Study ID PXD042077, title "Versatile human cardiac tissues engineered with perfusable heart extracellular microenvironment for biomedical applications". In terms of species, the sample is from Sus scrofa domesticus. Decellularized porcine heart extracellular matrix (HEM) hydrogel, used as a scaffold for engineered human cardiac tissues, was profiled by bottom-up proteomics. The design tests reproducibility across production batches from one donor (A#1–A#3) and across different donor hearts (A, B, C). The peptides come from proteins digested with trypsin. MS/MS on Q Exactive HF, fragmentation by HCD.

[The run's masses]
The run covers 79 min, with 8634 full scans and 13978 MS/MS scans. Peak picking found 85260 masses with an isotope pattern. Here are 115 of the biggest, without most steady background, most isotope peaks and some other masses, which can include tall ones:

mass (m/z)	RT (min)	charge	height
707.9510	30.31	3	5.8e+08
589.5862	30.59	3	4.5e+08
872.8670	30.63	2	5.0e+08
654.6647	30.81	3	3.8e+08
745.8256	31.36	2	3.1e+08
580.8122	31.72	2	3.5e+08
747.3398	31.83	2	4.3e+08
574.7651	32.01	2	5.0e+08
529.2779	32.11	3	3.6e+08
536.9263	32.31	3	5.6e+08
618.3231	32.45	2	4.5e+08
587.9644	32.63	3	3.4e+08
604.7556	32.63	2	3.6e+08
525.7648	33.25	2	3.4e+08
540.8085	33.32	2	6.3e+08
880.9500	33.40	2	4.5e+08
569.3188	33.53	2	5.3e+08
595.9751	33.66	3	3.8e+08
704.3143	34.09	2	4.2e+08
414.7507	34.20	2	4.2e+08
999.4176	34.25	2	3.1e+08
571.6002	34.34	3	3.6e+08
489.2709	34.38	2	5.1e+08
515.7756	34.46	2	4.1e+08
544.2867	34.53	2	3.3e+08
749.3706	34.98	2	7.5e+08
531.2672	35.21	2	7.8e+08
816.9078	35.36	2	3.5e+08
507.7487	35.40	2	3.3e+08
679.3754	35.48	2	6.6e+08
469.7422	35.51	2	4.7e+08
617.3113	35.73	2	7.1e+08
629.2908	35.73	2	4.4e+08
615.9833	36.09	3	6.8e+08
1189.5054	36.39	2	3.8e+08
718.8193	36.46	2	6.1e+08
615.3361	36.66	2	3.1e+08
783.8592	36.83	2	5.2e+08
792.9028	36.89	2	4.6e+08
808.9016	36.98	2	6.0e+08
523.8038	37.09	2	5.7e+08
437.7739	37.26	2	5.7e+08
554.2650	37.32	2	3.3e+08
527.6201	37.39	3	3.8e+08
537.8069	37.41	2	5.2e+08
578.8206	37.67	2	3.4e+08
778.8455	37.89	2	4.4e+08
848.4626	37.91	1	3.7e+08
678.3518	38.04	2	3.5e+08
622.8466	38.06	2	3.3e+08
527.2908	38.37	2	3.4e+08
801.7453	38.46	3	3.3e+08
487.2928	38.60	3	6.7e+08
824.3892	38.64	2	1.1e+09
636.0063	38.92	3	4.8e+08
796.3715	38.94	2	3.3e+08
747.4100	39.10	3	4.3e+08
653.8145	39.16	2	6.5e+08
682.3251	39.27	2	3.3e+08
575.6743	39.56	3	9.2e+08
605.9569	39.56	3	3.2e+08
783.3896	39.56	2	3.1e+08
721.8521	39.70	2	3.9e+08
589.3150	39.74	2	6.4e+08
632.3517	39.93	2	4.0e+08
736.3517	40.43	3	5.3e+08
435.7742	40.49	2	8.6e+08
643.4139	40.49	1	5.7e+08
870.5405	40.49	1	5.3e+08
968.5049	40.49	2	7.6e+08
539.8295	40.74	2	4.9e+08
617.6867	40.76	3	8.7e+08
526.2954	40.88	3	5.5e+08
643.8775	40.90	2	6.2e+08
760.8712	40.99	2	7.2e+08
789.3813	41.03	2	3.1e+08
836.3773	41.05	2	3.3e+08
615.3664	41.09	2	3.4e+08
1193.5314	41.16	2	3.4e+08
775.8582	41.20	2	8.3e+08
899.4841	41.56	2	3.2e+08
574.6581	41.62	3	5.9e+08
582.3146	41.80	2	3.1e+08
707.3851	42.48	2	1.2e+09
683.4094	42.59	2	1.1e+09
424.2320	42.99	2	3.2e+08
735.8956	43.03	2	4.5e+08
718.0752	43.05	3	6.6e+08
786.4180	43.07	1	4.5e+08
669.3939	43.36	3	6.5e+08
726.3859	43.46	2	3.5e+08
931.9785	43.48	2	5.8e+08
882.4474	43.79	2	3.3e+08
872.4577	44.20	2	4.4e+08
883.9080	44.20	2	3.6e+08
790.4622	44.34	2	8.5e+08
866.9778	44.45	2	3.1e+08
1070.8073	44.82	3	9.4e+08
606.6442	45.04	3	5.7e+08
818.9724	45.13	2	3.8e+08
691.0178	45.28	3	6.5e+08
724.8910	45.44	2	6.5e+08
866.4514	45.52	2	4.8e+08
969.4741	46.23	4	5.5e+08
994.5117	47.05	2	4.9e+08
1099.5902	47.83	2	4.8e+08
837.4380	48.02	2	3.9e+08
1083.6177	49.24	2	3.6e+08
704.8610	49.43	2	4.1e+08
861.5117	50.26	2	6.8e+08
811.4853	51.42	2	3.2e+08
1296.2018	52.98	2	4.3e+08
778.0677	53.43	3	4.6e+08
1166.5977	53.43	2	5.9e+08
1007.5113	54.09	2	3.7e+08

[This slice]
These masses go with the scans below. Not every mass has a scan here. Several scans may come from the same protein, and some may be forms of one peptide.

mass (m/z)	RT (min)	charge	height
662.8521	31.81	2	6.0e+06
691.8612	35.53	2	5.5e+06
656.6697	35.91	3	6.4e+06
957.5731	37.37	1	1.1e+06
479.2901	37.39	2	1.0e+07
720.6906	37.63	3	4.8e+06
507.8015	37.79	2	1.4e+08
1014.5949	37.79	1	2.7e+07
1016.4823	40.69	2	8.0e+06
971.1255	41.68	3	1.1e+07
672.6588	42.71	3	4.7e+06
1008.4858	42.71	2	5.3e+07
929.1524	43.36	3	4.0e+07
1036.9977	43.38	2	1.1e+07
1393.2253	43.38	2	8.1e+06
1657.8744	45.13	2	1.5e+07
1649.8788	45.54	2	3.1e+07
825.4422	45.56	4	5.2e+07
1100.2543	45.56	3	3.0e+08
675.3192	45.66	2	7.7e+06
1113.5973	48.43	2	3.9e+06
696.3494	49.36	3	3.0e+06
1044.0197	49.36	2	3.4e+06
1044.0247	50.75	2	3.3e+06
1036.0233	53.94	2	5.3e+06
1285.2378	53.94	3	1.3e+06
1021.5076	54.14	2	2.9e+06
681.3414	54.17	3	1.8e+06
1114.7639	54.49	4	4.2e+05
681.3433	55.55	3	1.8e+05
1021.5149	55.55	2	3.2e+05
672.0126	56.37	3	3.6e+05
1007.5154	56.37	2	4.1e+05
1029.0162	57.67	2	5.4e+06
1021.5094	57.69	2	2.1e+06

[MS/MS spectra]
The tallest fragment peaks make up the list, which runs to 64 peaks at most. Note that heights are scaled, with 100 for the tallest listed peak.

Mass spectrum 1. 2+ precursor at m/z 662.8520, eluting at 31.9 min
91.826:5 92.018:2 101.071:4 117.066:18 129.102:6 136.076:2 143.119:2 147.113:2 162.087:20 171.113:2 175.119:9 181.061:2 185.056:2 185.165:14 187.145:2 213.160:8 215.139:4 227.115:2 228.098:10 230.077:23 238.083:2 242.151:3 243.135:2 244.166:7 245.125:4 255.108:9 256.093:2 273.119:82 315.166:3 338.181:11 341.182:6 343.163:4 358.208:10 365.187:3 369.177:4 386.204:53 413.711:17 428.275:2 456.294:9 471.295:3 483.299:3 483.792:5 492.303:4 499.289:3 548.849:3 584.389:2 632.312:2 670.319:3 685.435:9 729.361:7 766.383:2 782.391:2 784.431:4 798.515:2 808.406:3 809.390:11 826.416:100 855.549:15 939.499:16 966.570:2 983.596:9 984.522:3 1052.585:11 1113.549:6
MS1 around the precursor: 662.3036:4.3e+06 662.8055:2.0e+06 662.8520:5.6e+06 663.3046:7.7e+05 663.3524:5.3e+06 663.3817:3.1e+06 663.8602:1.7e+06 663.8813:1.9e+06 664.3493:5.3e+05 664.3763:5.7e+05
Proposed peptides:
1) [Carbamidomethyl]-SQLLPPTQNNR 0.70
From: Collagen alpha-1(VI) chain (A0A480QX91), if the peptide is right
Fragment assignments: 175.12 = y1, 632.31 = y5, 729.36 = y6, 365.19 = y6++, 826.42 = y7, 413.71 = y7++, 939.50 = y8, 1052.59 = y9, 273.12 = b2, 386.20 = b3, 499.29 = b4, 808.41 = y7-H2O, 809.39 = y7-NH3, 255.11 = b2-H2O, 256.09 = b2-NH3, 369.18 = b3-NH3, 117.07 = a1, 245.13 = a2, 358.21 = a3, 471.30 = a4, 242.15 = int. QL, 101.07 = imm Q

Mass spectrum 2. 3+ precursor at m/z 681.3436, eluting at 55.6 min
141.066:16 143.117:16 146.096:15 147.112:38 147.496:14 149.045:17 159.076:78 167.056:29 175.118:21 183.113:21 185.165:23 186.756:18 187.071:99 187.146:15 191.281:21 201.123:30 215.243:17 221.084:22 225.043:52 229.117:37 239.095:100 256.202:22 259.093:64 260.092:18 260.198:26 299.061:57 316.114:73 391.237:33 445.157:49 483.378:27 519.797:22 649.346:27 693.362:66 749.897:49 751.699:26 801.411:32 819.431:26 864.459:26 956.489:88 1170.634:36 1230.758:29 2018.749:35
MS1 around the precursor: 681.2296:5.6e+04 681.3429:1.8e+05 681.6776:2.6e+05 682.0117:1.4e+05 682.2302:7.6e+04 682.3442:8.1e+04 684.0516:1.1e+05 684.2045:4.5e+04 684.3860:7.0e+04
Proposed peptides:
1) DAEEVISQTIHT[Formyl]IADMIK 0.85
From: Collagen alpha-1(VI) chain (A0A480QX91)
Fragment assignments: 147.11 = y1, 260.20 = y2, 391.24 = y3, 819.43 = y7, 956.49 = y8, 1170.63 = y10, 693.36 = y12++, 749.90 = y13++, 187.07 = b2, 316.11 = b3, 445.16 = b4, 801.41 = y7-H2O, 159.08 = a2, 183.11 = int. IS-H2O, 201.12 = int. IS, 229.12 = int. EV, 259.09 = int. EE

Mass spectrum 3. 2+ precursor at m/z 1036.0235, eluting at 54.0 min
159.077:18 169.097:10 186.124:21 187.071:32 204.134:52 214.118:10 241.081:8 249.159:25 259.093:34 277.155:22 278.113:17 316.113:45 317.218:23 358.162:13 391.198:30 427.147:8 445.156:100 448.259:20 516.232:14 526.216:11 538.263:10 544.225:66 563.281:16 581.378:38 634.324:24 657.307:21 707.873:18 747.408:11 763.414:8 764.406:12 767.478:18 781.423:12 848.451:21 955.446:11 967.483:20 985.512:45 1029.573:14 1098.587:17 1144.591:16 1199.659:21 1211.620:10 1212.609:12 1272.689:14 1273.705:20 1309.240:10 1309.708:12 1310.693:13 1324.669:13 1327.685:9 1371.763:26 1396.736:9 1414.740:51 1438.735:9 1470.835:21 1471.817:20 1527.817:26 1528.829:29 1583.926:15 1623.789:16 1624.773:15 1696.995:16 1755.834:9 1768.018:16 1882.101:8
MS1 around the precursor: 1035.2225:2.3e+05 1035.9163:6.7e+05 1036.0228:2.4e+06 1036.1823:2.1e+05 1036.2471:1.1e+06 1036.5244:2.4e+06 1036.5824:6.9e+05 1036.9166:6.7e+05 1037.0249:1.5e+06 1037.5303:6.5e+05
Proposed peptides: no peptide assigned

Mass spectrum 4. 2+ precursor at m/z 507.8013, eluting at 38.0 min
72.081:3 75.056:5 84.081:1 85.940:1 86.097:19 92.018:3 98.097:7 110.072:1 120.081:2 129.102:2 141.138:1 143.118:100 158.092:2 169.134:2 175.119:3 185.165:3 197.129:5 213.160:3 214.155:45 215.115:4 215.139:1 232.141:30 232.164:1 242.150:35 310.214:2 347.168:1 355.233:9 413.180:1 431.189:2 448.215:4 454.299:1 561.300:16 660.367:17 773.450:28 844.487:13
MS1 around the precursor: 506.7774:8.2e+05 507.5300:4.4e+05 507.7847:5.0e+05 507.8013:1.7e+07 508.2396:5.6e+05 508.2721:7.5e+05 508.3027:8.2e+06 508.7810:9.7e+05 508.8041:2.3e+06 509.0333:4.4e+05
Proposed peptides:
1) [Carbamidomethyl]-IALVITDGR 0.85
From: Collagen alpha-1(VI) chain (A0A480QX91)
Fragment assignments: 175.12 = y1, 232.14 = y2, 347.17 = y3, 448.22 = y4, 561.30 = y5, 660.37 = y6, 773.45 = y7, 844.49 = y8, 242.15 = b2, 355.23 = b3, 454.30 = b4, 158.09 = y1-NH3, 215.12 = y2-NH3, 431.19 = y4-NH3, 143.12 = a1, 214.16 = a2, 185.17 = int. LV-CO, 197.13 = int. IT-H2O, 213.16 = int. LV, 215.14 = int. IT, 72.08 = imm V, 86.10 = imm L/I

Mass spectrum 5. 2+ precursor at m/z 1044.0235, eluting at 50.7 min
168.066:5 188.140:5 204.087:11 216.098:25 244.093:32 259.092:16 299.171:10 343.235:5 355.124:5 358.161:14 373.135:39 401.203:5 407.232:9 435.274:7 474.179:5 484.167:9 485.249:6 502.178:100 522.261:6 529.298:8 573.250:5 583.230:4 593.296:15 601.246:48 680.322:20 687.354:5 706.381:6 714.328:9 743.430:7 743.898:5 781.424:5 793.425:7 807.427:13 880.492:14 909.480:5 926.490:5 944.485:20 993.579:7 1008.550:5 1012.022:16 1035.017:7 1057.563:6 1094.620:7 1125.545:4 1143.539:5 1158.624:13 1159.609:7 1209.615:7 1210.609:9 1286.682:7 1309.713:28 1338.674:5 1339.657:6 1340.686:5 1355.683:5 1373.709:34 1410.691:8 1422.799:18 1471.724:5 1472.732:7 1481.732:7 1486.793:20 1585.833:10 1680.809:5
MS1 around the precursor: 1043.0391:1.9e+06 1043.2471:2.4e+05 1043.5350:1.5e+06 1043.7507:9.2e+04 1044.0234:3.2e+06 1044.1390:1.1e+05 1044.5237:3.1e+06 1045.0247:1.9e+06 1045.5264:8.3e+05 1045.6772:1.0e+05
Proposed peptides:
1) [Carbamidomethyl]-DAEEVISQTIHTIADM[Oxidation]IK 0.70
From: Collagen alpha-1(VI) chain (A0A480QX91), if the peptide is right
Fragment assignments: 407.23 = y3, 522.26 = y4, 593.30 = y5, 706.38 = y6, 807.43 = y7, 944.49 = y8, 1057.56 = y9, 1158.62 = y10, 1286.68 = y11, 1373.71 = y12, 687.35 = y12++, 1486.79 = y13, 743.90 = y13++, 793.43 = y14++, 244.09 = b2, 373.14 = b3, 502.18 = b4, 601.25 = b5, 714.33 = b6, 1143.54 = b10, 1680.81 = b15, 343.24 = y3-CH4SO, 529.30 = y5-CH4SO, 743.43 = y7-CH4SO, 880.49 = y8-CH4SO, 993.58 = y9-CH4SO, 1094.62 = y10-CH4SO, 1309.71 = y12-CH4SO, 1355.68 = y12-H2O, 1422.80 = y13-CH4SO, 355.12 = b3-H2O, 484.17 = b4-H2O, 583.23 = b5-H2O, 1125.55 = b10-H2O, 216.10 = a2, 474.18 = a4, 573.25 = a5, 1012.02 = prec-CH4SO++, 1035.02 = prec-H2O++, 259.09 = int. EE, 358.16 = int. EEV, 401.20 = int. TIAD

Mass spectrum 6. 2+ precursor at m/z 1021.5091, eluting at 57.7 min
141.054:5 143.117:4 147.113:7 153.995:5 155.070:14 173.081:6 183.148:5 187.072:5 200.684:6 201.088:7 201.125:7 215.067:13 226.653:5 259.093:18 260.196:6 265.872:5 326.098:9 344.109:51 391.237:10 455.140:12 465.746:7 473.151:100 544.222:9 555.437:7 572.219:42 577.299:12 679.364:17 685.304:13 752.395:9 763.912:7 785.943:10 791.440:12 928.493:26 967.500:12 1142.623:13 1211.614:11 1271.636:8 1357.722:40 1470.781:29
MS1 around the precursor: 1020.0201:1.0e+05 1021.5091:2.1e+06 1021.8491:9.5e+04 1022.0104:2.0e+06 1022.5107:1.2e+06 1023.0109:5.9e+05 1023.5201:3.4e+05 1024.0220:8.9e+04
The same neutral mass as scan 2, at another charge, but 2 min later. A modification may sit on another residue here, which would move the fragments between the two sites. The peaks in common include scan 2's y1, y2 and y3.
Proposed peptides:
1) [Formyl]-DAEEVISQTIHTIADMIK 0.90
From: Collagen alpha-1(VI) chain (A0A480QX91)
Fragment assignments: 147.11 = y1, 260.20 = y2, 391.24 = y3, 577.30 = y5, 791.44 = y7, 928.49 = y8, 1142.62 = y10, 1357.72 = y12, 679.36 = y12++, 215.07 = b2, 344.11 = b3, 473.15 = b4, 572.22 = b5, 685.30 = b6, 326.10 = b3-H2O, 455.14 = b4-H2O, 187.07 = a2, 544.22 = a5, 201.09 = int. AE, 201.13 = int. IS, 259.09 = int. EE

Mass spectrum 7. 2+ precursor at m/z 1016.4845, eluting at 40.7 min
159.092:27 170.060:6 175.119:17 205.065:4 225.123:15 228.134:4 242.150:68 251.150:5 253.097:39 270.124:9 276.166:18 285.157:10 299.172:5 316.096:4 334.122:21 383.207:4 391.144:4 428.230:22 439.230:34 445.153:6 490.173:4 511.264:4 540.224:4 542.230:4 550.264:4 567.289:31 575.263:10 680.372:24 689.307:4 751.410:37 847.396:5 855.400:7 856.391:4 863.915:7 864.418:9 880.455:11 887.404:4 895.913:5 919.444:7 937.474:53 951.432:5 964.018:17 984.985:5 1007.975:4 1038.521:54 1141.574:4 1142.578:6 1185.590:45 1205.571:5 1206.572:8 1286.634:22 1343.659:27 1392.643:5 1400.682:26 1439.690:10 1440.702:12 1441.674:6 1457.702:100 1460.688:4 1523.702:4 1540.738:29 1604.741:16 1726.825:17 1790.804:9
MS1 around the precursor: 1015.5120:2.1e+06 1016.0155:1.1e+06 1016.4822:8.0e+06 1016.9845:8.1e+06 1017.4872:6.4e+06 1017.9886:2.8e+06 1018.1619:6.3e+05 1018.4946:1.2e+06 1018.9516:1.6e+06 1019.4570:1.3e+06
Proposed peptides:
1) LQWM[Oxidation]GGGTFTGEALQYTR 0.99
From: Collagen alpha-1(VI) chain (A0A480QX91)
Fragment assignments: 175.12 = y1, 276.17 = y2, 439.23 = y3, 567.29 = y4, 680.37 = y5, 751.41 = y6, 880.46 = y7, 937.47 = y8, 1038.52 = y9, 1185.59 = y10, 1286.63 = y11, 1343.66 = y12, 1400.68 = y13, 1457.70 = y14, 1604.74 = y15, 1790.80 = y16, 895.91 = y16++, 242.15 = b2, 428.23 = b3, 575.26 = b4, 689.31 = b6, 550.26 = y4-NH3, 1439.69 = y14-H2O, 1540.74 = y15-CH4SO, 1726.83 = y16-CH4SO, 863.92 = y16-CH4SO++, 887.40 = y16-NH3++, 951.43 = y17-NH3++, 225.12 = b2-NH3, 511.26 = b4-CH4SO, 1007.98 = prec-NH3++, 205.07 = int. M[Oxidation]G, 334.12 = int. WM[Oxidation], 391.14 = int. WM[Oxidation]G, 159.09 = imm W, 864.42 = y16-CH4SO++ iso1, 1440.70 = y14-H2O iso1

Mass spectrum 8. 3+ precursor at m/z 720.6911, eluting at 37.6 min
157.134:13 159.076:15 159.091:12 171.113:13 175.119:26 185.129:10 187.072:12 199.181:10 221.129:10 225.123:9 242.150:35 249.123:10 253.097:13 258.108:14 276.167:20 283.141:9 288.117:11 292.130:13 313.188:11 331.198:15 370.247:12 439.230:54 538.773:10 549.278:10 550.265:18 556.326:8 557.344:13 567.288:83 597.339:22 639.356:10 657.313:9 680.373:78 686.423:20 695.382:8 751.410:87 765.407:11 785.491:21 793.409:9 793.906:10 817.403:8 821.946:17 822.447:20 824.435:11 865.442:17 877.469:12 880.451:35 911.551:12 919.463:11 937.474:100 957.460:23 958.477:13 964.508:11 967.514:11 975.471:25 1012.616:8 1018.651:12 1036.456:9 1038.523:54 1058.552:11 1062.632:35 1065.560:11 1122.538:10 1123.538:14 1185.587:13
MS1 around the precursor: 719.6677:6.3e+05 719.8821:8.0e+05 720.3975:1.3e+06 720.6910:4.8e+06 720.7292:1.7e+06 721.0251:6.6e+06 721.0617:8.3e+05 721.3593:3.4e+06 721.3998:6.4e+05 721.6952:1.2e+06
Compared with scan 7, the neutral mass is about 128.10 Da heavier. The peaks in common include that scan's y3, y4, y5, y6, y7, y8, y9 and y10. Moved by the same mass: that scan's b2 to 370.25 (b3 here), b3 to 556.33 (b4 here), b6 to 817.40 (b7 here).
Proposed peptides:
1) KLQWM[Oxidation]GGGTFTGEALQYTR 0.99
From: Collagen alpha-1(VI) chain (A0A480QX91)
Fragment assignments: 175.12 = y1, 276.17 = y2, 439.23 = y3, 567.29 = y4, 680.37 = y5, 751.41 = y6, 880.45 = y7, 937.47 = y8, 1038.52 = y9, 1185.59 = y10, 370.25 = b3, 556.33 = b4, 817.40 = b7, 975.47 = b9, 1122.54 = b10, 549.28 = y4-H2O, 550.27 = y4-NH3, 919.46 = y8-H2O, 957.46 = b9-H2O, 157.13 = int. AL-CO, 159.08 = int. GT, 185.13 = int. AL, 187.07 = int. GE, 221.13 = int. TF-CO, 242.15 = int. LQ, 249.12 = int. TF, 258.11 = int. GEA, 288.12 = int. TGE, 292.13 = int. QY, 313.19 = int. ALQ, 159.09 = imm W

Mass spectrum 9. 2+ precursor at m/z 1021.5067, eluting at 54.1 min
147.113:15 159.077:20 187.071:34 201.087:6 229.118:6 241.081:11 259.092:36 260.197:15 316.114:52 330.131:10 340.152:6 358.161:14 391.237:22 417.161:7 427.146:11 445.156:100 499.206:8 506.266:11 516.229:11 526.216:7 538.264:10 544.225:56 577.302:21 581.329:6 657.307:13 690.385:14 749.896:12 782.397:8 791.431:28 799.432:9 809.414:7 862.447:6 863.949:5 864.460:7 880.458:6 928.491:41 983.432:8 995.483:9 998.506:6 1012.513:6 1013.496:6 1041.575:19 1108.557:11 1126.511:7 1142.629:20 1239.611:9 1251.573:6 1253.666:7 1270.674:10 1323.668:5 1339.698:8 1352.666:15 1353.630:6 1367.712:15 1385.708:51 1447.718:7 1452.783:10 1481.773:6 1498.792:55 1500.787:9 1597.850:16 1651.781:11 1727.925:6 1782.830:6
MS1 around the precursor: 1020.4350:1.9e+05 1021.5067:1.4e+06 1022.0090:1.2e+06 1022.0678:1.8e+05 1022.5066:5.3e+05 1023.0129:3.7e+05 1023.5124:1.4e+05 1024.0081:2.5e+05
The same precursor as scan 6, but 4 min earlier. A modification may sit on another residue here, which would move the fragments between the two sites. Shared peaks include scan 6's y1, y2, y3, y5, y7, y8 and y10.
Proposed peptides:
1) DAEEVIS[Formyl]QTIHTIADMIK 0.90
From: Collagen alpha-1(VI) chain (A0A480QX91)
Fragment assignments: 147.11 = y1, 260.20 = y2, 391.24 = y3, 506.27 = y4, 577.30 = y5, 690.39 = y6, 791.43 = y7, 928.49 = y8, 1041.58 = y9, 1142.63 = y10, 1270.67 = y11, 1385.71 = y12, 1498.79 = y13, 749.90 = y13++, 1597.85 = y14, 799.43 = y14++, 863.95 = y15++, 187.07 = b2, 316.11 = b3, 445.16 = b4, 544.23 = b5, 657.31 = b6, 1251.57 = b11, 1651.78 = b15, 1782.83 = b16, 1253.67 = y11-NH3, 1367.71 = y12-H2O, 1481.77 = y13-NH3, 427.15 = b4-H2O, 526.22 = b5-H2O, 983.43 = b9-H2O, 1447.72 = b13-H2O, 159.08 = a2, 417.16 = a4, 516.23 = a5, 1012.51 = prec-H2O++, 201.09 = int. AE, 229.12 = int. EV, 241.08 = int. EE-H2O, 259.09 = int. EE, 330.13 = int. AEE, 340.15 = int. EEV-H2O, 358.16 = int. EEV

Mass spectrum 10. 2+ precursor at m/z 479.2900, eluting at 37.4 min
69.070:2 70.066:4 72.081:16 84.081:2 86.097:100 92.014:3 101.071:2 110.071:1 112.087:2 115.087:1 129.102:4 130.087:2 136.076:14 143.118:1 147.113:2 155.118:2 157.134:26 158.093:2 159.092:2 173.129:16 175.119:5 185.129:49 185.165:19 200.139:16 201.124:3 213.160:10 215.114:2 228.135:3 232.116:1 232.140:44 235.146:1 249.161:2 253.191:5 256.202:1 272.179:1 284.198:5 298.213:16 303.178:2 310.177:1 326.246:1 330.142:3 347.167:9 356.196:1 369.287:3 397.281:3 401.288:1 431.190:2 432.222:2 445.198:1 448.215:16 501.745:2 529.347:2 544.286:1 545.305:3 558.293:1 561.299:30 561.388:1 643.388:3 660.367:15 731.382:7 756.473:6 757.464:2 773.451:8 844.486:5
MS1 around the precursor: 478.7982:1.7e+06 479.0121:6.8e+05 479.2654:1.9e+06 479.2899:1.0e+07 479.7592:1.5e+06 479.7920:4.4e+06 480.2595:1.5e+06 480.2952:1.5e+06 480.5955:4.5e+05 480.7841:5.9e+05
Compared with scan 4, this peptide measures about 57.02 Da lighter. The peaks in common include that scan's y1, y2, y3, y4, y5, y6, y7 and y8. Moved by the same mass: scan 4's b2 to 185.13, b3 to 298.21, b4 to 397.28.
Proposed peptides:
1) IALVITDGR 0.99
From: Collagen alpha-1(VI) chain (A0A480QX91)
Fragment assignments: 175.12 = y1, 232.14 = y2, 347.17 = y3, 448.22 = y4, 561.30 = y5, 660.37 = y6, 773.45 = y7, 844.49 = y8, 185.13 = b2, 298.21 = b3, 397.28 = b4, 158.09 = y1-NH3, 215.11 = y2-NH3, 330.14 = y3-NH3, 431.19 = y4-NH3, 157.13 = a2, 369.29 = a4, 185.17 = int. LV-CO, 213.16 = int. LV, 284.20 = int. ALV, 326.25 = int. LVI, 72.08 = imm V, 86.10 = imm L/I, 112.09 = imm R-NH3

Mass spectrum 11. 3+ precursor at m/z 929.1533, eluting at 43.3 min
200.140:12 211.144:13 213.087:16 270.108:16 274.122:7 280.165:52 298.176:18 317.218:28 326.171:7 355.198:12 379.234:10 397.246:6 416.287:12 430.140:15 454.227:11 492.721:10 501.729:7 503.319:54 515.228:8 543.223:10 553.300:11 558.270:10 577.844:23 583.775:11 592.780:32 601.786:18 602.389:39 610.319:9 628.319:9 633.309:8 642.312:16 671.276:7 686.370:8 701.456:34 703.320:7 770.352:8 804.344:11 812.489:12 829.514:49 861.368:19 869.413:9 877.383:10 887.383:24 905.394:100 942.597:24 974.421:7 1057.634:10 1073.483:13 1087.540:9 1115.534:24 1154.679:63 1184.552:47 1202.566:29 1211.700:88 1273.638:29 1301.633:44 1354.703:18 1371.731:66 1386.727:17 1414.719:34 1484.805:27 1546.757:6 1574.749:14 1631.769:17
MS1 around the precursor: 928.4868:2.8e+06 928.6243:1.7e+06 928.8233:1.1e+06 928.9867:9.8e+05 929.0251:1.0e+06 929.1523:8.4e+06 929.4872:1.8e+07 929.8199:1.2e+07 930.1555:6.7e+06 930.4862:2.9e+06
Proposed peptides:
1) SDTQRDTTPLSVLC[Carbamidomethyl]GPDIQVVSVGIK 0.99
From: Collagen alpha-1(VI) chain (A0A480QX91)
Fragment assignments: 317.22 = y3, 416.29 = y4, 503.32 = y5, 602.39 = y6, 701.46 = y7, 829.51 = y8, 942.60 = y9, 1057.63 = y10, 1154.68 = y11, 577.84 = y11++, 1211.70 = y12, 1371.73 = y13, 686.37 = y13++, 1484.81 = y14, 804.34 = b7, 905.39 = b8, 501.73 = b9++, 1115.53 = b10, 558.27 = b10++, 1202.57 = b11, 601.79 = b11++, 1301.63 = b12, 1414.72 = b13, 1574.75 = b14, 1631.77 = b15, 812.49 = y8-NH3, 1354.70 = y13-NH3, 887.38 = b8-H2O, 492.72 = b9-H2O++, 1184.55 = b11-H2O, 592.78 = b11-H2O++, 642.31 = b12-H2O++, 1087.54 = a10, 1273.64 = a12, 1386.73 = a13, 1546.76 = a14, 211.14 = int. PL, 213.09 = int. PD, 270.11 = int. GPD, 274.12 = int. LC[Carbamidomethyl], 280.17 = int. PLS-H2O, 298.18 = int. PLS, 326.17 = int. PDI, 397.25 = int. PLSV, 430.14 = int. C[Carbamidomethyl]GPD, 454.23 = int. PDIQ, 553.30 = int. PDIQV

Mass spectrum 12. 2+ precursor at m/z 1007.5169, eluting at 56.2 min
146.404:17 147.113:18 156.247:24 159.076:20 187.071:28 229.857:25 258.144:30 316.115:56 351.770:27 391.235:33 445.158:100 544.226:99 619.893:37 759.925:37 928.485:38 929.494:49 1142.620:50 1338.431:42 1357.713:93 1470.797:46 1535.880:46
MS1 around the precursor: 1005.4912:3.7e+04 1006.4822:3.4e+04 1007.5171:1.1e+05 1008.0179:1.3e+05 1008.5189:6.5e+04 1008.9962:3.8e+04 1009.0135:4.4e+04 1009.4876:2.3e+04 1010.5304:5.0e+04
Compared with scan 9, this peptide measures about 27.98 Da lighter. The peaks in common include that scan's b2, b3, b4, b5, y1, y3, y8 and y10. Moved by the same mass: that scan's y12 to 1357.71, y13 to 1470.80.
Proposed peptides:
1) DAEEVISQTIHTIADMIK 0.99
From: Collagen alpha-1(VI) chain (A0A480QX91)
Fragment assignments: 147.11 = y1, 391.24 = y3, 928.49 = y8, 1142.62 = y10, 1357.71 = y12, 1470.80 = y13, 187.07 = b2, 316.12 = b3, 445.16 = b4, 544.23 = b5, 159.08 = a2

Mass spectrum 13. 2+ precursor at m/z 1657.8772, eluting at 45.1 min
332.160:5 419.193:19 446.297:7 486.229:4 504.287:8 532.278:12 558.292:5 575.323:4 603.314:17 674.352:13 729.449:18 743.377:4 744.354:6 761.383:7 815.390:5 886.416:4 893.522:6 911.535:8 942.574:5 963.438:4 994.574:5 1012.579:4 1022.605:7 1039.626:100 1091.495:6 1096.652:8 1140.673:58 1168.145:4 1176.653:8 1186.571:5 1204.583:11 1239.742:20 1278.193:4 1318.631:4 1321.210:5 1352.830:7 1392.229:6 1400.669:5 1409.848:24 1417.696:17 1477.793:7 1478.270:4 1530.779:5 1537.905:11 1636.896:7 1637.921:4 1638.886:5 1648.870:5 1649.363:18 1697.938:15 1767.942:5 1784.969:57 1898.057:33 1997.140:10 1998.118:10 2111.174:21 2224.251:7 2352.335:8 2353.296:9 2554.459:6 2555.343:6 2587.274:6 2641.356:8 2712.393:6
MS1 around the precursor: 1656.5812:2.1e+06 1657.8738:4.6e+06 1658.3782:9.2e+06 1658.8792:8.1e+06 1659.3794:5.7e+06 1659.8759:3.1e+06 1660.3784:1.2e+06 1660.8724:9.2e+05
Proposed peptides:
1) DVFGLAASSDQLNVISC[Carbamidomethyl]QGLVTPGRP[Oxidation]GISLVK 0.70
From: Collagen alpha-1(VI) chain (A0A480QX91), if the peptide is right
Fragment assignments: 446.30 = y4, 729.45 = y7, 942.57 = y9, 1039.63 = y10, 1140.67 = y11, 1239.74 = y12, 1352.83 = y13, 1409.85 = y14, 1537.91 = y15, 1697.94 = y16, 1784.97 = y17, 1898.06 = y18, 1997.14 = y19, 2111.17 = y20, 2224.25 = y21, 1176.65 = y22++, 1321.21 = y25++, 1392.23 = y27++, 419.19 = b4, 532.28 = b5, 603.31 = b6, 674.35 = b7, 761.38 = b8, 963.44 = b10, 1091.50 = b11, 1204.58 = b12, 1318.63 = b13, 1417.70 = b14, 1530.78 = b15, 1022.61 = y10-NH3, 1767.94 = y17-NH3, 1168.15 = y22-NH3++, 743.38 = b8-H2O, 1186.57 = b12-H2O, 1400.67 = b14-NH3, 575.32 = a6, 1648.87 = prec-H2O++, 1649.36 = prec-NH3++

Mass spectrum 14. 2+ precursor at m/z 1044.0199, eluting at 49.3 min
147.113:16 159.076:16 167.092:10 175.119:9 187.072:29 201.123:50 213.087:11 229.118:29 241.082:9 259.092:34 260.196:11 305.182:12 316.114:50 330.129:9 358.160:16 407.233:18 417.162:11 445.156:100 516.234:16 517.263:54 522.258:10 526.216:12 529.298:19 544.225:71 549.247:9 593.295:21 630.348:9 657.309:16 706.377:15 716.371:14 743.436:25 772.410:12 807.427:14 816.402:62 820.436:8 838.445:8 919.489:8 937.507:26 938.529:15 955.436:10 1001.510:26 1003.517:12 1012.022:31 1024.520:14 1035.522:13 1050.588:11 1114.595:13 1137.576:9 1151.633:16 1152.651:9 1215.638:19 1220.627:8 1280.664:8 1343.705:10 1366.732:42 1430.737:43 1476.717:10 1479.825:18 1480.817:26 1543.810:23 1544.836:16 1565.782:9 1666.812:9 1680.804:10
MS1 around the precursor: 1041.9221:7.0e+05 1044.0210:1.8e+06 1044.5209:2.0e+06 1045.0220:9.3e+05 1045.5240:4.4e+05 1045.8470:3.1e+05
Against scan 12, this peptide measures about 73.01 Da heavier. The peaks in common include scan 12's b2, b3, b4, b5 and y1. Shifted by that mass: that scan's y8 to 1001.51, y10 to 1215.64, y12 to 1430.74, y13 to 1543.81.
Proposed peptides:
1) DAEEVISQTIH[Carbamidomethyl]TIADM[Oxidation]IK 0.90
From: Collagen alpha-1(VI) chain (A0A480QX91)
Fragment assignments: 147.11 = y1, 260.20 = y2, 407.23 = y3, 522.26 = y4, 593.30 = y5, 706.38 = y6, 807.43 = y7, 1001.51 = y8, 1114.60 = y9, 1215.64 = y10, 1343.71 = y11, 1430.74 = y12, 1543.81 = y13, 772.41 = y13++, 187.07 = b2, 316.11 = b3, 445.16 = b4, 544.23 = b5, 657.31 = b6, 1565.78 = b14, 1680.80 = b15, 529.30 = y5-CH4SO, 937.51 = y8-CH4SO, 1050.59 = y9-CH4SO, 1366.73 = y12-CH4SO, 1479.83 = y13-CH4SO, 526.22 = b5-H2O, 955.44 = b9-H2O, 1476.72 = b13-H2O, 159.08 = a2, 417.16 = a4, 1012.02 = prec-CH4SO++, 201.12 = int. IS, 229.12 = int. EV, 241.08 = int. EE-H2O, 259.09 = int. EE, 330.13 = int. AEE, 358.16 = int. EEV, 1480.82 = y13-CH4SO iso1

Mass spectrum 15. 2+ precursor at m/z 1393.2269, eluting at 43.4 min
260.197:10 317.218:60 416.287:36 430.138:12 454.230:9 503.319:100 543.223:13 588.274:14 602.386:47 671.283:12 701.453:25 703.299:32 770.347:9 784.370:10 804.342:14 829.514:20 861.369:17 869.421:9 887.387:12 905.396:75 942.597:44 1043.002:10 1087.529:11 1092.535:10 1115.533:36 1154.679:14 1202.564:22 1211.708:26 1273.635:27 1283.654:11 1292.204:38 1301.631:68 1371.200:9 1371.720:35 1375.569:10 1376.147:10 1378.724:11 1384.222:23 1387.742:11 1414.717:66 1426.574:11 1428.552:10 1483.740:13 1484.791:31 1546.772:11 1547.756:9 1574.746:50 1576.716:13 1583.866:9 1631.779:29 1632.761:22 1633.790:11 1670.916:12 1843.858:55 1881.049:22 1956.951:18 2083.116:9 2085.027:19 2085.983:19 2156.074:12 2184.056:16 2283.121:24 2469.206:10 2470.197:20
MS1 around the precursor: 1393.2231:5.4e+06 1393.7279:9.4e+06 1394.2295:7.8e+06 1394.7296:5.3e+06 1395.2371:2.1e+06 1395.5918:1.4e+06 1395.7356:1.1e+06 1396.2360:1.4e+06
Same neutral mass as scan 11, in a different charge state and at about the same time. Recurring here: scan 11's y5, y6, y7, y8, y9, y11, y12 and y13.
Proposed peptides:
1) SDTQRDTTPLSVLC[Carbamidomethyl]GPDIQVVSVGIK 0.99
From: Collagen alpha-1(VI) chain (A0A480QX91)
Fragment assignments: 260.20 = y2, 317.22 = y3, 416.29 = y4, 503.32 = y5, 602.39 = y6, 701.45 = y7, 829.51 = y8, 942.60 = y9, 1154.68 = y11, 1211.71 = y12, 1371.72 = y13, 1583.87 = y15, 1670.92 = y16, 1881.05 = y18, 1292.20 = y24++, 588.27 = b5, 703.30 = b6, 804.34 = b7, 905.40 = b8, 1115.53 = b10, 1202.56 = b11, 1301.63 = b12, 1414.72 = b13, 1574.75 = b14, 1631.78 = b15, 1843.86 = b17, 1956.95 = b18, 1043.00 = b19++, 2184.06 = b20, 1092.54 = b20++, 2283.12 = b21, 2469.21 = b23, 887.39 = b8-H2O, 1273.64 = a12, 2156.07 = a20, 1384.22 = prec-H2O++, 430.14 = int. C[Carbamidomethyl]GPD, 454.23 = int. PDIQ, 2470.20 = b23 iso1

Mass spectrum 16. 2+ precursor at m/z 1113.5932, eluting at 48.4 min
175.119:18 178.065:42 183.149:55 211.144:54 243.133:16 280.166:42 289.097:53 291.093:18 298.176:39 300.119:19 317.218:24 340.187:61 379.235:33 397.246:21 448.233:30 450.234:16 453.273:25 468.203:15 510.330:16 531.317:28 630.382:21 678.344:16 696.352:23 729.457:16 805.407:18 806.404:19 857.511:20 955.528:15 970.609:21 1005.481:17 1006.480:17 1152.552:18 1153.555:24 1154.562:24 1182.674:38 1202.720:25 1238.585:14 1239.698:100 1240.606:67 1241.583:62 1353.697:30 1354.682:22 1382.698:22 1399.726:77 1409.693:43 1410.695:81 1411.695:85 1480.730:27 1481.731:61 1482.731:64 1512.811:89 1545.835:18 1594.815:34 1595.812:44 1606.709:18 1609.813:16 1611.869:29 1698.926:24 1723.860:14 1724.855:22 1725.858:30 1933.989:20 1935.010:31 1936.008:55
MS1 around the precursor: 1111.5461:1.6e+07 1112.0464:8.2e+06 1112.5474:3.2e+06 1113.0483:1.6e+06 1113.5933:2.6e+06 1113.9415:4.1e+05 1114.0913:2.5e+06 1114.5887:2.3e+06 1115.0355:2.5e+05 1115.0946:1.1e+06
Proposed peptides:
1) DTTPLSVLC[Carbamidomethyl]GPDIQVVS[Formyl]VGIK 0.85
From: Collagen alpha-1(VI) chain (A0A480QX91)
Fragment assignments: 317.22 = y3, 531.32 = y5, 630.38 = y6, 729.46 = y7, 857.51 = y8, 1182.67 = y11, 1239.70 = y12, 1399.73 = y13, 1512.81 = y14, 1611.87 = y15, 1698.93 = y16, 1382.70 = y13-NH3, 300.12 = b3-H2O, 696.35 = b7-H2O, 1238.59 = b12-H2O, 280.17 = int. PLS-H2O, 298.18 = int. PLS, 397.25 = int. PLSV, 510.33 = int. PLSVL

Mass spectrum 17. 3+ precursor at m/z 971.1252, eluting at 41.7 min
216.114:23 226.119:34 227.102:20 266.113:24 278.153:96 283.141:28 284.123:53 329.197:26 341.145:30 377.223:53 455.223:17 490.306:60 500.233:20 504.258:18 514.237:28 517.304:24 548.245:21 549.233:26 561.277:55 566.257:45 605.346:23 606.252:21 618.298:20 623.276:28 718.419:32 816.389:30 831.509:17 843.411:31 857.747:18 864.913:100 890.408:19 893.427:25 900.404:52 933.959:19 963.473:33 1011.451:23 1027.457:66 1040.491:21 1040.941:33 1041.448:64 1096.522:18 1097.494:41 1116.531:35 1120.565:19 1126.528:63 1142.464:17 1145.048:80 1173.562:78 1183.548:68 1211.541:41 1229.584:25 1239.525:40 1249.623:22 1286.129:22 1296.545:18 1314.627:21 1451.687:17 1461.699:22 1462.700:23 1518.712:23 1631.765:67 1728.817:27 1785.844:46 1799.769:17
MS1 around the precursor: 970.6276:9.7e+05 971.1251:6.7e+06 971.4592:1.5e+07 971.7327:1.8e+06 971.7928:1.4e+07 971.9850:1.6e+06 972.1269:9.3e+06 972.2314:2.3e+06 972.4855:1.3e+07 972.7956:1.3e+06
Proposed peptides:
1) GPEGPQGPP[Oxidation]GHVGPP[Oxidation]GPDEC[Carbamidomethyl]EILDIVMK 0.70
From: Collagen alpha-1(VI) chain (A0A480QX91), if the peptide is right
Fragment assignments: 278.15 = y2, 377.22 = y3, 490.31 = y4, 718.42 = y6, 831.51 = y7, 1120.57 = y9, 1249.62 = y10, 1461.70 = y12, 1518.71 = y13, 1631.77 = y14, 816.39 = y14++, 1728.82 = y15, 864.91 = y15++, 1785.84 = y16, 893.43 = y16++, 1096.52 = y20++, 1145.05 = y21++, 1173.56 = y22++, 1286.13 = y24++, 1314.63 = y25++, 284.12 = b3, 341.15 = b4, 566.26 = b6, 623.28 = b7, 890.41 = b10, 1027.46 = b11, 514.24 = b11++, 1126.53 = b12, 1183.55 = b13, 1040.94 = b21++, 1097.49 = b22++, 1211.54 = b24++, 933.96 = y17-H2O++, 266.11 = b3-H2O, 548.25 = b6-H2O, 549.23 = b6-NH3, 606.25 = b7-NH3, 226.12 = int. PQ, 227.10 = int. PE, 283.14 = int. GPQ, 504.26 = int. PP[Oxidation]GHV, 561.28 = int. PP[Oxidation]GHVG, 1041.45 = b21++ iso1, 1462.70 = y12 iso1

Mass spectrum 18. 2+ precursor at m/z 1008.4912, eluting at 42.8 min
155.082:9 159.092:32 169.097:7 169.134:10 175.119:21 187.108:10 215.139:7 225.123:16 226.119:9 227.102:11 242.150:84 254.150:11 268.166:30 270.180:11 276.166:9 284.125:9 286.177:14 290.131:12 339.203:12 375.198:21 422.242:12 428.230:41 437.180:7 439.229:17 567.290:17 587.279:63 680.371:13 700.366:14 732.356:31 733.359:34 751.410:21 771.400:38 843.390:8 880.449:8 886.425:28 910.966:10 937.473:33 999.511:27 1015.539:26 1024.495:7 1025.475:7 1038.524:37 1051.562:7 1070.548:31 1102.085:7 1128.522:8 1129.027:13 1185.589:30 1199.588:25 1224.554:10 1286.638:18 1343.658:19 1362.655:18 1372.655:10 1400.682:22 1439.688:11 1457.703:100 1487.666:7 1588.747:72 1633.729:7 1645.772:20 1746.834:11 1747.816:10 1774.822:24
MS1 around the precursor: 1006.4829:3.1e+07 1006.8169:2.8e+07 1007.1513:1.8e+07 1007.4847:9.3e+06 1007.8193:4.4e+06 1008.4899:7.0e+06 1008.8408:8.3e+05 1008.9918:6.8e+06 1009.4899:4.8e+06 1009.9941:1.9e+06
Relative to scan 7, the neutral mass is about 15.99 Da lighter. Recurring here: scan 7's y7, y8, y9, y10, y11, y12, y13 and y14. Moved by the same mass: scan 7's y15 to 1588.75, y16 to 1774.82.
Proposed peptides:
1) LQWMGGGTFTGEALQYTR 0.99
From: Collagen alpha-1(VI) chain (A0A480QX91)
Fragment assignments: 175.12 = y1, 276.17 = y2, 439.23 = y3, 567.29 = y4, 680.37 = y5, 751.41 = y6, 880.45 = y7, 937.47 = y8, 1038.52 = y9, 1185.59 = y10, 1286.64 = y11, 1343.66 = y12, 1400.68 = y13, 1457.70 = y14, 1588.75 = y15, 1774.82 = y16, 242.15 = b2, 428.23 = b3, 1439.69 = y14-H2O, 225.12 = b2-NH3, 159.09 = imm W

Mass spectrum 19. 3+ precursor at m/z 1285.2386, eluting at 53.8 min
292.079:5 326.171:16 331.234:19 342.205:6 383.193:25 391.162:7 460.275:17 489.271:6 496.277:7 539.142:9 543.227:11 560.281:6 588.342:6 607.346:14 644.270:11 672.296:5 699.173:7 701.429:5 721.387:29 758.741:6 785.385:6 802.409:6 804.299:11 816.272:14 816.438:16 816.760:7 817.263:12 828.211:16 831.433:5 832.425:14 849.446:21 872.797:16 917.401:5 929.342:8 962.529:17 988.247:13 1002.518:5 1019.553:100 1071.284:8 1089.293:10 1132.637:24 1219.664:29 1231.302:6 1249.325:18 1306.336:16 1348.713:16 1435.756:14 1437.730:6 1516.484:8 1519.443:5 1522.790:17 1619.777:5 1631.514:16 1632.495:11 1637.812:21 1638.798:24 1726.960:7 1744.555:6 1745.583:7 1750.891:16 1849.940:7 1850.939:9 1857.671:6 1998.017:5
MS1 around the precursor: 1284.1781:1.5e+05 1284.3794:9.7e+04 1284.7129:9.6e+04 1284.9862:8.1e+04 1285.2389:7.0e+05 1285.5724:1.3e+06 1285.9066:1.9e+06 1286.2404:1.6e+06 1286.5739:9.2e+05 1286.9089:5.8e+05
Proposed peptides:
1) MC[Carbamidomethyl]SC[Carbamidomethyl]C[Carbamidomethyl]EC[Carbamidomethyl]TC[Carbamidomethyl]GPIDILFVLDSSESIGLQNFEIAK 0.99
From: Collagen alpha-1(VI) chain (A0A480QX91)
Fragment assignments: 331.23 = y3, 460.28 = y4, 607.35 = y5, 721.39 = y6, 849.45 = y7, 962.53 = y8, 1019.55 = y9, 1132.64 = y10, 1219.66 = y11, 1348.71 = y12, 1435.76 = y13, 1522.79 = y14, 1637.81 = y15, 1750.89 = y16, 1849.94 = y17, 292.08 = b2, 539.14 = b4, 699.17 = b5, 828.21 = b6, 988.25 = b7, 1089.29 = b8, 1249.33 = b9, 1306.34 = b10, 1516.48 = b12, 1631.51 = b13, 1857.67 = b15, 831.43 = y7-H2O, 832.43 = y7-NH3, 1002.52 = y9-NH3, 1619.78 = y15-H2O, 1071.28 = b8-H2O, 1231.30 = b9-H2O, 326.17 = int. PID, 342.21 = int. IDI, 383.19 = int. GPID, 391.16 = int. NFE, 489.27 = int. DILF, 1850.94 = y17 iso1

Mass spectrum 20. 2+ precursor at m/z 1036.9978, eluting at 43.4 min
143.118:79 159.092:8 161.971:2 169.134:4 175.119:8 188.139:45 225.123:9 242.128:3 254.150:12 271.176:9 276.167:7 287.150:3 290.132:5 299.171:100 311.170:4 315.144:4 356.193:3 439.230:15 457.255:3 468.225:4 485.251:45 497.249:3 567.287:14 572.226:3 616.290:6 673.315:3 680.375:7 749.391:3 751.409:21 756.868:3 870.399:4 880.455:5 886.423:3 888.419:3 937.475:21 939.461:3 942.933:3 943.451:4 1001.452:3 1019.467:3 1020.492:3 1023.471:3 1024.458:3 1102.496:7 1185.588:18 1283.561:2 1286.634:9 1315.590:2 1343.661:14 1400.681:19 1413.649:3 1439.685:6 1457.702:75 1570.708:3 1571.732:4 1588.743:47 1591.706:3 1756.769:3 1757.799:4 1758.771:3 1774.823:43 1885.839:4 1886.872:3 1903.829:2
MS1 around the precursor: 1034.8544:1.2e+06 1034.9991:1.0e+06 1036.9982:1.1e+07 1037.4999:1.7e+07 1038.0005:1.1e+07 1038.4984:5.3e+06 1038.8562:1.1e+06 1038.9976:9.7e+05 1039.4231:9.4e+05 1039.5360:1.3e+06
Compared with scan 18, the neutral mass is about 57.01 Da heavier. The peaks in common include that scan's y8, y10, y11, y12, y13, y14, y15 and y16. Moved by the same mass: that scan's b2 to 299.17, b3 to 485.25.
Proposed peptides:
1) [Carbamidomethyl]-LQWMGGGTFTGEALQYTR 0.70
From: Collagen alpha-1(VI) chain (A0A480QX91), if the peptide is right
Fragment assignments: 175.12 = y1, 276.17 = y2, 439.23 = y3, 567.29 = y4, 680.38 = y5, 751.41 = y6, 880.46 = y7, 937.48 = y8, 1185.59 = y10, 1286.63 = y11, 1343.66 = y12, 1400.68 = y13, 1457.70 = y14, 1588.74 = y15, 1774.82 = y16, 299.17 = b2, 485.25 = b3, 616.29 = b4, 673.32 = b5, 1439.69 = y14-H2O, 1757.80 = y16-NH3, 1885.84 = y17-NH3, 942.93 = y17-H2O++, 468.23 = b3-NH3, 870.40 = b8-H2O, 143.12 = a1, 271.18 = a2, 457.26 = a3, 287.15 = int. QW-CO, 315.14 = int. QW, 159.09 = imm W

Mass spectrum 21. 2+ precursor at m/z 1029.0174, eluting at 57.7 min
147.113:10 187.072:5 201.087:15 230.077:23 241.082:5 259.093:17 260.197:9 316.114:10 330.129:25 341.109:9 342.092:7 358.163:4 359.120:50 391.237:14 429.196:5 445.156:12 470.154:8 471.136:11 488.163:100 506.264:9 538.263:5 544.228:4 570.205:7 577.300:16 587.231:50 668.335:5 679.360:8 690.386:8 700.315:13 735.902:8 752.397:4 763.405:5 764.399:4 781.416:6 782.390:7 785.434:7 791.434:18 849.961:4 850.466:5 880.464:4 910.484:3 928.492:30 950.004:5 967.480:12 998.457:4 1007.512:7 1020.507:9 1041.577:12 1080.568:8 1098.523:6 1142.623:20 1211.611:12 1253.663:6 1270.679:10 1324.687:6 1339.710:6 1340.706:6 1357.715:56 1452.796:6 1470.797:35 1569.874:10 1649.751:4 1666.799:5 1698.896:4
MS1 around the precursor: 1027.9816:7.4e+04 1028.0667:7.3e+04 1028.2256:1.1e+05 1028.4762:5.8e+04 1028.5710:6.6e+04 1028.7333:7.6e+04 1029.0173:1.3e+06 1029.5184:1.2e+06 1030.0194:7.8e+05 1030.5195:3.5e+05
Against scan 12, the neutral mass is about 43.00 Da heavier. Shared peaks include that scan's y1, y3, y8, y10, y12 and y13. Shifted by that mass: that scan's b2 to 230.08, b3 to 359.12, b4 to 488.16, b5 to 587.23.
Proposed peptides:
1) [Carbamyl]-DAEEVISQTIHTIADMIK 0.80
From: Collagen alpha-1(VI) chain (A0A480QX91), if the peptide is right
Fragment assignments: 147.11 = y1, 260.20 = y2, 391.24 = y3, 506.26 = y4, 577.30 = y5, 690.39 = y6, 791.43 = y7, 928.49 = y8, 1041.58 = y9, 1142.62 = y10, 1270.68 = y11, 1357.72 = y12, 679.36 = y12++, 1470.80 = y13, 735.90 = y13++, 1569.87 = y14, 785.43 = y14++, 1698.90 = y15, 849.96 = y15++, 950.00 = y17++, 230.08 = b2, 359.12 = b3, 488.16 = b4, 587.23 = b5, 700.32 = b6, 1666.80 = b15, 910.48 = y8-H2O, 1253.66 = y11-NH3, 1339.71 = y12-H2O, 1452.80 = y13-H2O, 341.11 = b3-H2O, 470.15 = b4-H2O, 1649.75 = b15-NH3, 1020.51 = prec-NH3++, 187.07 = int. AD, 201.09 = int. AE, 241.08 = int. EE-H2O, 259.09 = int. EE, 330.13 = int. AEE, 358.16 = int. EEV, 429.20 = int. AEEV, 850.47 = y15++ iso1, 1340.71 = y12-H2O iso1

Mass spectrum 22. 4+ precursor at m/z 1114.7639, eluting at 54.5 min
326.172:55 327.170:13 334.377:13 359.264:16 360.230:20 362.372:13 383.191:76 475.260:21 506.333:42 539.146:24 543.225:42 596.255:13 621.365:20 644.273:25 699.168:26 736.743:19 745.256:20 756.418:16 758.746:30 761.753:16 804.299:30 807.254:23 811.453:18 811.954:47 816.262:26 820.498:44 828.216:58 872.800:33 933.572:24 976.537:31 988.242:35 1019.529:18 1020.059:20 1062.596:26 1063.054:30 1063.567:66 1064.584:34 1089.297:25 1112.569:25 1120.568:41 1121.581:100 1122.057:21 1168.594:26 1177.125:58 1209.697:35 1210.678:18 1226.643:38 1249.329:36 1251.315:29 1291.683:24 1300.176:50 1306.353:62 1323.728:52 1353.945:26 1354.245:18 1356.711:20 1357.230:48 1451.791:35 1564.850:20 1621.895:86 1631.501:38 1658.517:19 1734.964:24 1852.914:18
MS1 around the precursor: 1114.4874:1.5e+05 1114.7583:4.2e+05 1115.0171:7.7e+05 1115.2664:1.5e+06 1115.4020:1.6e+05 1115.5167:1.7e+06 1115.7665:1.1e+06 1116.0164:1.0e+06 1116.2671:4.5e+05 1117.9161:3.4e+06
Against scan 19, the neutral mass is about 602.33 Da heavier. Recurring here: scan 19's b4, b5, b6, b7, b8, b9, b10 and b13. Shifted by that mass: that scan's y3 to 933.57 (y8 here), y5 to 1209.70 (y10 here), y6 to 1323.73 (y11 here), y7 to 1451.79 (y12 here), y8 to 1564.85 (y13 here).
Proposed peptides:
1) MC[Carbamidomethyl]SC[Carbamidomethyl]C[Carbamidomethyl]EC[Carbamidomethyl]TC[Carbamidomethyl]GPIDILFVLDSSESIGLQNFEIAKDFIVK 0.99
From: Collagen alpha-1(VI) chain (A0A480QX91)
Fragment assignments: 359.26 = y3, 506.33 = y4, 621.37 = y5, 820.50 = y7, 933.57 = y8, 1209.70 = y10, 1323.73 = y11, 1451.79 = y12, 1564.85 = y13, 1621.90 = y14, 811.45 = y14++, 1734.96 = y15, 1019.53 = y18++, 1063.05 = y19++, 1120.57 = y20++, 1177.13 = y21++, 1226.64 = y22++, 1300.18 = y23++, 1356.71 = y24++, 539.15 = b4, 699.17 = b5, 828.22 = b6, 988.24 = b7, 1089.30 = b8, 1249.33 = b9, 1306.35 = b10, 1631.50 = b13, 1168.59 = y21-NH3++, 1291.68 = y23-NH3++, 326.17 = int. PID, 360.23 = int. LFV, 383.19 = int. GPID

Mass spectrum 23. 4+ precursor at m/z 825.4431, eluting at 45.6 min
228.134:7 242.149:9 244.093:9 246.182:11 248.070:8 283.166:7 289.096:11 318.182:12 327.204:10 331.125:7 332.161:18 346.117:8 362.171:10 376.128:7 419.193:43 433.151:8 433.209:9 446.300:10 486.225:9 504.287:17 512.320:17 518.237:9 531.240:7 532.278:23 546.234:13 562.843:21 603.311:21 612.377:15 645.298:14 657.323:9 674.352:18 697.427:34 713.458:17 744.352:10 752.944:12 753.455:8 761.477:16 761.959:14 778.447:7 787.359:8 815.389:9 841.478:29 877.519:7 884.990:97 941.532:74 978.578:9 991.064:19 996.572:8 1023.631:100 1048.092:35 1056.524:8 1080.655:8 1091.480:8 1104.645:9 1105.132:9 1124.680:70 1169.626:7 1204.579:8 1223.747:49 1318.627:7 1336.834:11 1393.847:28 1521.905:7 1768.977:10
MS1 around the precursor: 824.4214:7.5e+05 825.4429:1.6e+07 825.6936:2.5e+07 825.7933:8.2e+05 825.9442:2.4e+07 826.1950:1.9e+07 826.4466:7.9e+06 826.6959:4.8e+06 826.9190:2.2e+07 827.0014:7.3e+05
Proposed peptides:
1) DVFGLAASSDQLNVISC[Carbamidomethyl]QGLVTPGRPGISLVK 0.99
From: Collagen alpha-1(VI) chain (A0A480QX91)
Fragment assignments: 246.18 = y2, 446.30 = y4, 713.46 = y7, 1023.63 = y10, 512.32 = y10++, 1124.68 = y11, 562.84 = y11++, 1223.75 = y12, 612.38 = y12++, 1336.83 = y13, 1393.85 = y14, 697.43 = y14++, 1521.91 = y15, 841.48 = y16++, 1768.98 = y17, 884.99 = y17++, 941.53 = y18++, 991.06 = y19++, 1048.09 = y20++, 1104.65 = y21++, 362.17 = b3, 419.19 = b4, 532.28 = b5, 603.31 = b6, 674.35 = b7, 1204.58 = b12, 1318.63 = b13, 752.94 = y15-NH3++, 228.13 = int. LN, 242.15 = int. QL, 244.09 = int. DQ, 248.07 = int. SC[Carbamidomethyl], 289.10 = int. C[Carbamidomethyl]Q, 318.18 = int. FGL, 327.20 = int. LNV, 331.13 = int. SDQ, 346.12 = int. C[Carbamidomethyl]QG, 376.13 = int. SC[Carbamidomethyl]Q, 433.15 = int. SC[Carbamidomethyl]QG

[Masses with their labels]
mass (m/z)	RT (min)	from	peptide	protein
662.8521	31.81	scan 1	[Carbamidomethyl]-SQLLPPTQNNR (uncertain)	Collagen alpha-1(VI) chain (A0A480QX91), if the peptide is right
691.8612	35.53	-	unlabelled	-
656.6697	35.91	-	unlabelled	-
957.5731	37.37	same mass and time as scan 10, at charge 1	IALVITDGR	Collagen alpha-1(VI) chain (A0A480QX91)
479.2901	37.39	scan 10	IALVITDGR	Collagen alpha-1(VI) chain (A0A480QX91)
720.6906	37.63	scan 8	KLQWM[Oxidation]GGGTFTGEALQYTR	Collagen alpha-1(VI) chain (A0A480QX91)
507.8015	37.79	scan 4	[Carbamidomethyl]-IALVITDGR	Collagen alpha-1(VI) chain (A0A480QX91)
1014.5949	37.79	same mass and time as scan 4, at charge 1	[Carbamidomethyl]-IALVITDGR	Collagen alpha-1(VI) chain (A0A480QX91)
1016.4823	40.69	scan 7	LQWM[Oxidation]GGGTFTGEALQYTR	Collagen alpha-1(VI) chain (A0A480QX91)
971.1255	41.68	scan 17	GPEGPQGPP[Oxidation]GHVGPP[Oxidation]GPDEC[Carbamidomethyl]EILDIVMK (uncertain)	Collagen alpha-1(VI) chain (A0A480QX91), if the peptide is right
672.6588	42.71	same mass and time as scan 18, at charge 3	LQWMGGGTFTGEALQYTR	Collagen alpha-1(VI) chain (A0A480QX91)
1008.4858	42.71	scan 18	LQWMGGGTFTGEALQYTR	Collagen alpha-1(VI) chain (A0A480QX91)
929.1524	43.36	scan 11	SDTQRDTTPLSVLC[Carbamidomethyl]GPDIQVVSVGIK	Collagen alpha-1(VI) chain (A0A480QX91)
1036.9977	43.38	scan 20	[Carbamidomethyl]-LQWMGGGTFTGEALQYTR (uncertain)	Collagen alpha-1(VI) chain (A0A480QX91), if the peptide is right
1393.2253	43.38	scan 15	SDTQRDTTPLSVLC[Carbamidomethyl]GPDIQVVSVGIK	Collagen alpha-1(VI) chain (A0A480QX91)
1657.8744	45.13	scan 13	DVFGLAASSDQLNVISC[Carbamidomethyl]QGLVTPGRP[Oxidation]GISLVK (uncertain)	Collagen alpha-1(VI) chain (A0A480QX91), if the peptide is right
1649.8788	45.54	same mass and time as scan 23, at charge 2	DVFGLAASSDQLNVISC[Carbamidomethyl]QGLVTPGRPGISLVK	Collagen alpha-1(VI) chain (A0A480QX91)
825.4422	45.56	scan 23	DVFGLAASSDQLNVISC[Carbamidomethyl]QGLVTPGRPGISLVK	Collagen alpha-1(VI) chain (A0A480QX91)
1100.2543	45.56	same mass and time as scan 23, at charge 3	DVFGLAASSDQLNVISC[Carbamidomethyl]QGLVTPGRPGISLVK	Collagen alpha-1(VI) chain (A0A480QX91)
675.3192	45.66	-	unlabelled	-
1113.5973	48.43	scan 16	DTTPLSVLC[Carbamidomethyl]GPDIQVVS[Formyl]VGIK	Collagen alpha-1(VI) chain (A0A480QX91)
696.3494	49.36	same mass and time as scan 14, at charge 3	DAEEVISQTIH[Carbamidomethyl]TIADM[Oxidation]IK	Collagen alpha-1(VI) chain (A0A480QX91)
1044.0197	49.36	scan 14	DAEEVISQTIH[Carbamidomethyl]TIADM[Oxidation]IK	Collagen alpha-1(VI) chain (A0A480QX91)
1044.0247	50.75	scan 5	[Carbamidomethyl]-DAEEVISQTIHTIADM[Oxidation]IK (uncertain)	Collagen alpha-1(VI) chain (A0A480QX91), if the peptide is right
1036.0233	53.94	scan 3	unlabelled	-
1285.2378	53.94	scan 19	MC[Carbamidomethyl]SC[Carbamidomethyl]C[Carbamidomethyl]EC[Carbamidomethyl]TC[Carbamidomethyl]GPIDILFVLDSSESIGLQNFEIAK	Collagen alpha-1(VI) chain (A0A480QX91)
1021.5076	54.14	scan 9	DAEEVIS[Formyl]QTIHTIADMIK	Collagen alpha-1(VI) chain (A0A480QX91)
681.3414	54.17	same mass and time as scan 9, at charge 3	DAEEVIS[Formyl]QTIHTIADMIK	Collagen alpha-1(VI) chain (A0A480QX91)
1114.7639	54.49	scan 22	MC[Carbamidomethyl]SC[Carbamidomethyl]C[Carbamidomethyl]EC[Carbamidomethyl]TC[Carbamidomethyl]GPIDILFVLDSSESIGLQNFEIAKDFIVK	Collagen alpha-1(VI) chain (A0A480QX91)
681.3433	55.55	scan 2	DAEEVISQTIHT[Formyl]IADMIK	Collagen alpha-1(VI) chain (A0A480QX91)
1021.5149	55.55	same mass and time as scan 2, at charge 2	DAEEVISQTIHT[Formyl]IADMIK	Collagen alpha-1(VI) chain (A0A480QX91)
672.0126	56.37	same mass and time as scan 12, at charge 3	DAEEVISQTIHTIADMIK	Collagen alpha-1(VI) chain (A0A480QX91)
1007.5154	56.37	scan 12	DAEEVISQTIHTIADMIK	Collagen alpha-1(VI) chain (A0A480QX91)
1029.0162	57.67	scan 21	[Carbamyl]-DAEEVISQTIHTIADMIK (uncertain)	Collagen alpha-1(VI) chain (A0A480QX91), if the peptide is right
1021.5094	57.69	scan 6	[Formyl]-DAEEVISQTIHTIADMIK	Collagen alpha-1(VI) chain (A0A480QX91)

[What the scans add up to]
- Scans 2, 4, 6, 7, 8, 9, 10, 11, 12, 14, 15, 16, 18, 19, 22 and 23: 9 peptides of Collagen alpha-1(VI) chain (A0A480QX91). These scans cover residues 223-240, 725-762, 815-833 and 845-911 of its 1149 residues. Scans 1, 5, 13, 17, 20 and 21 may belong here too.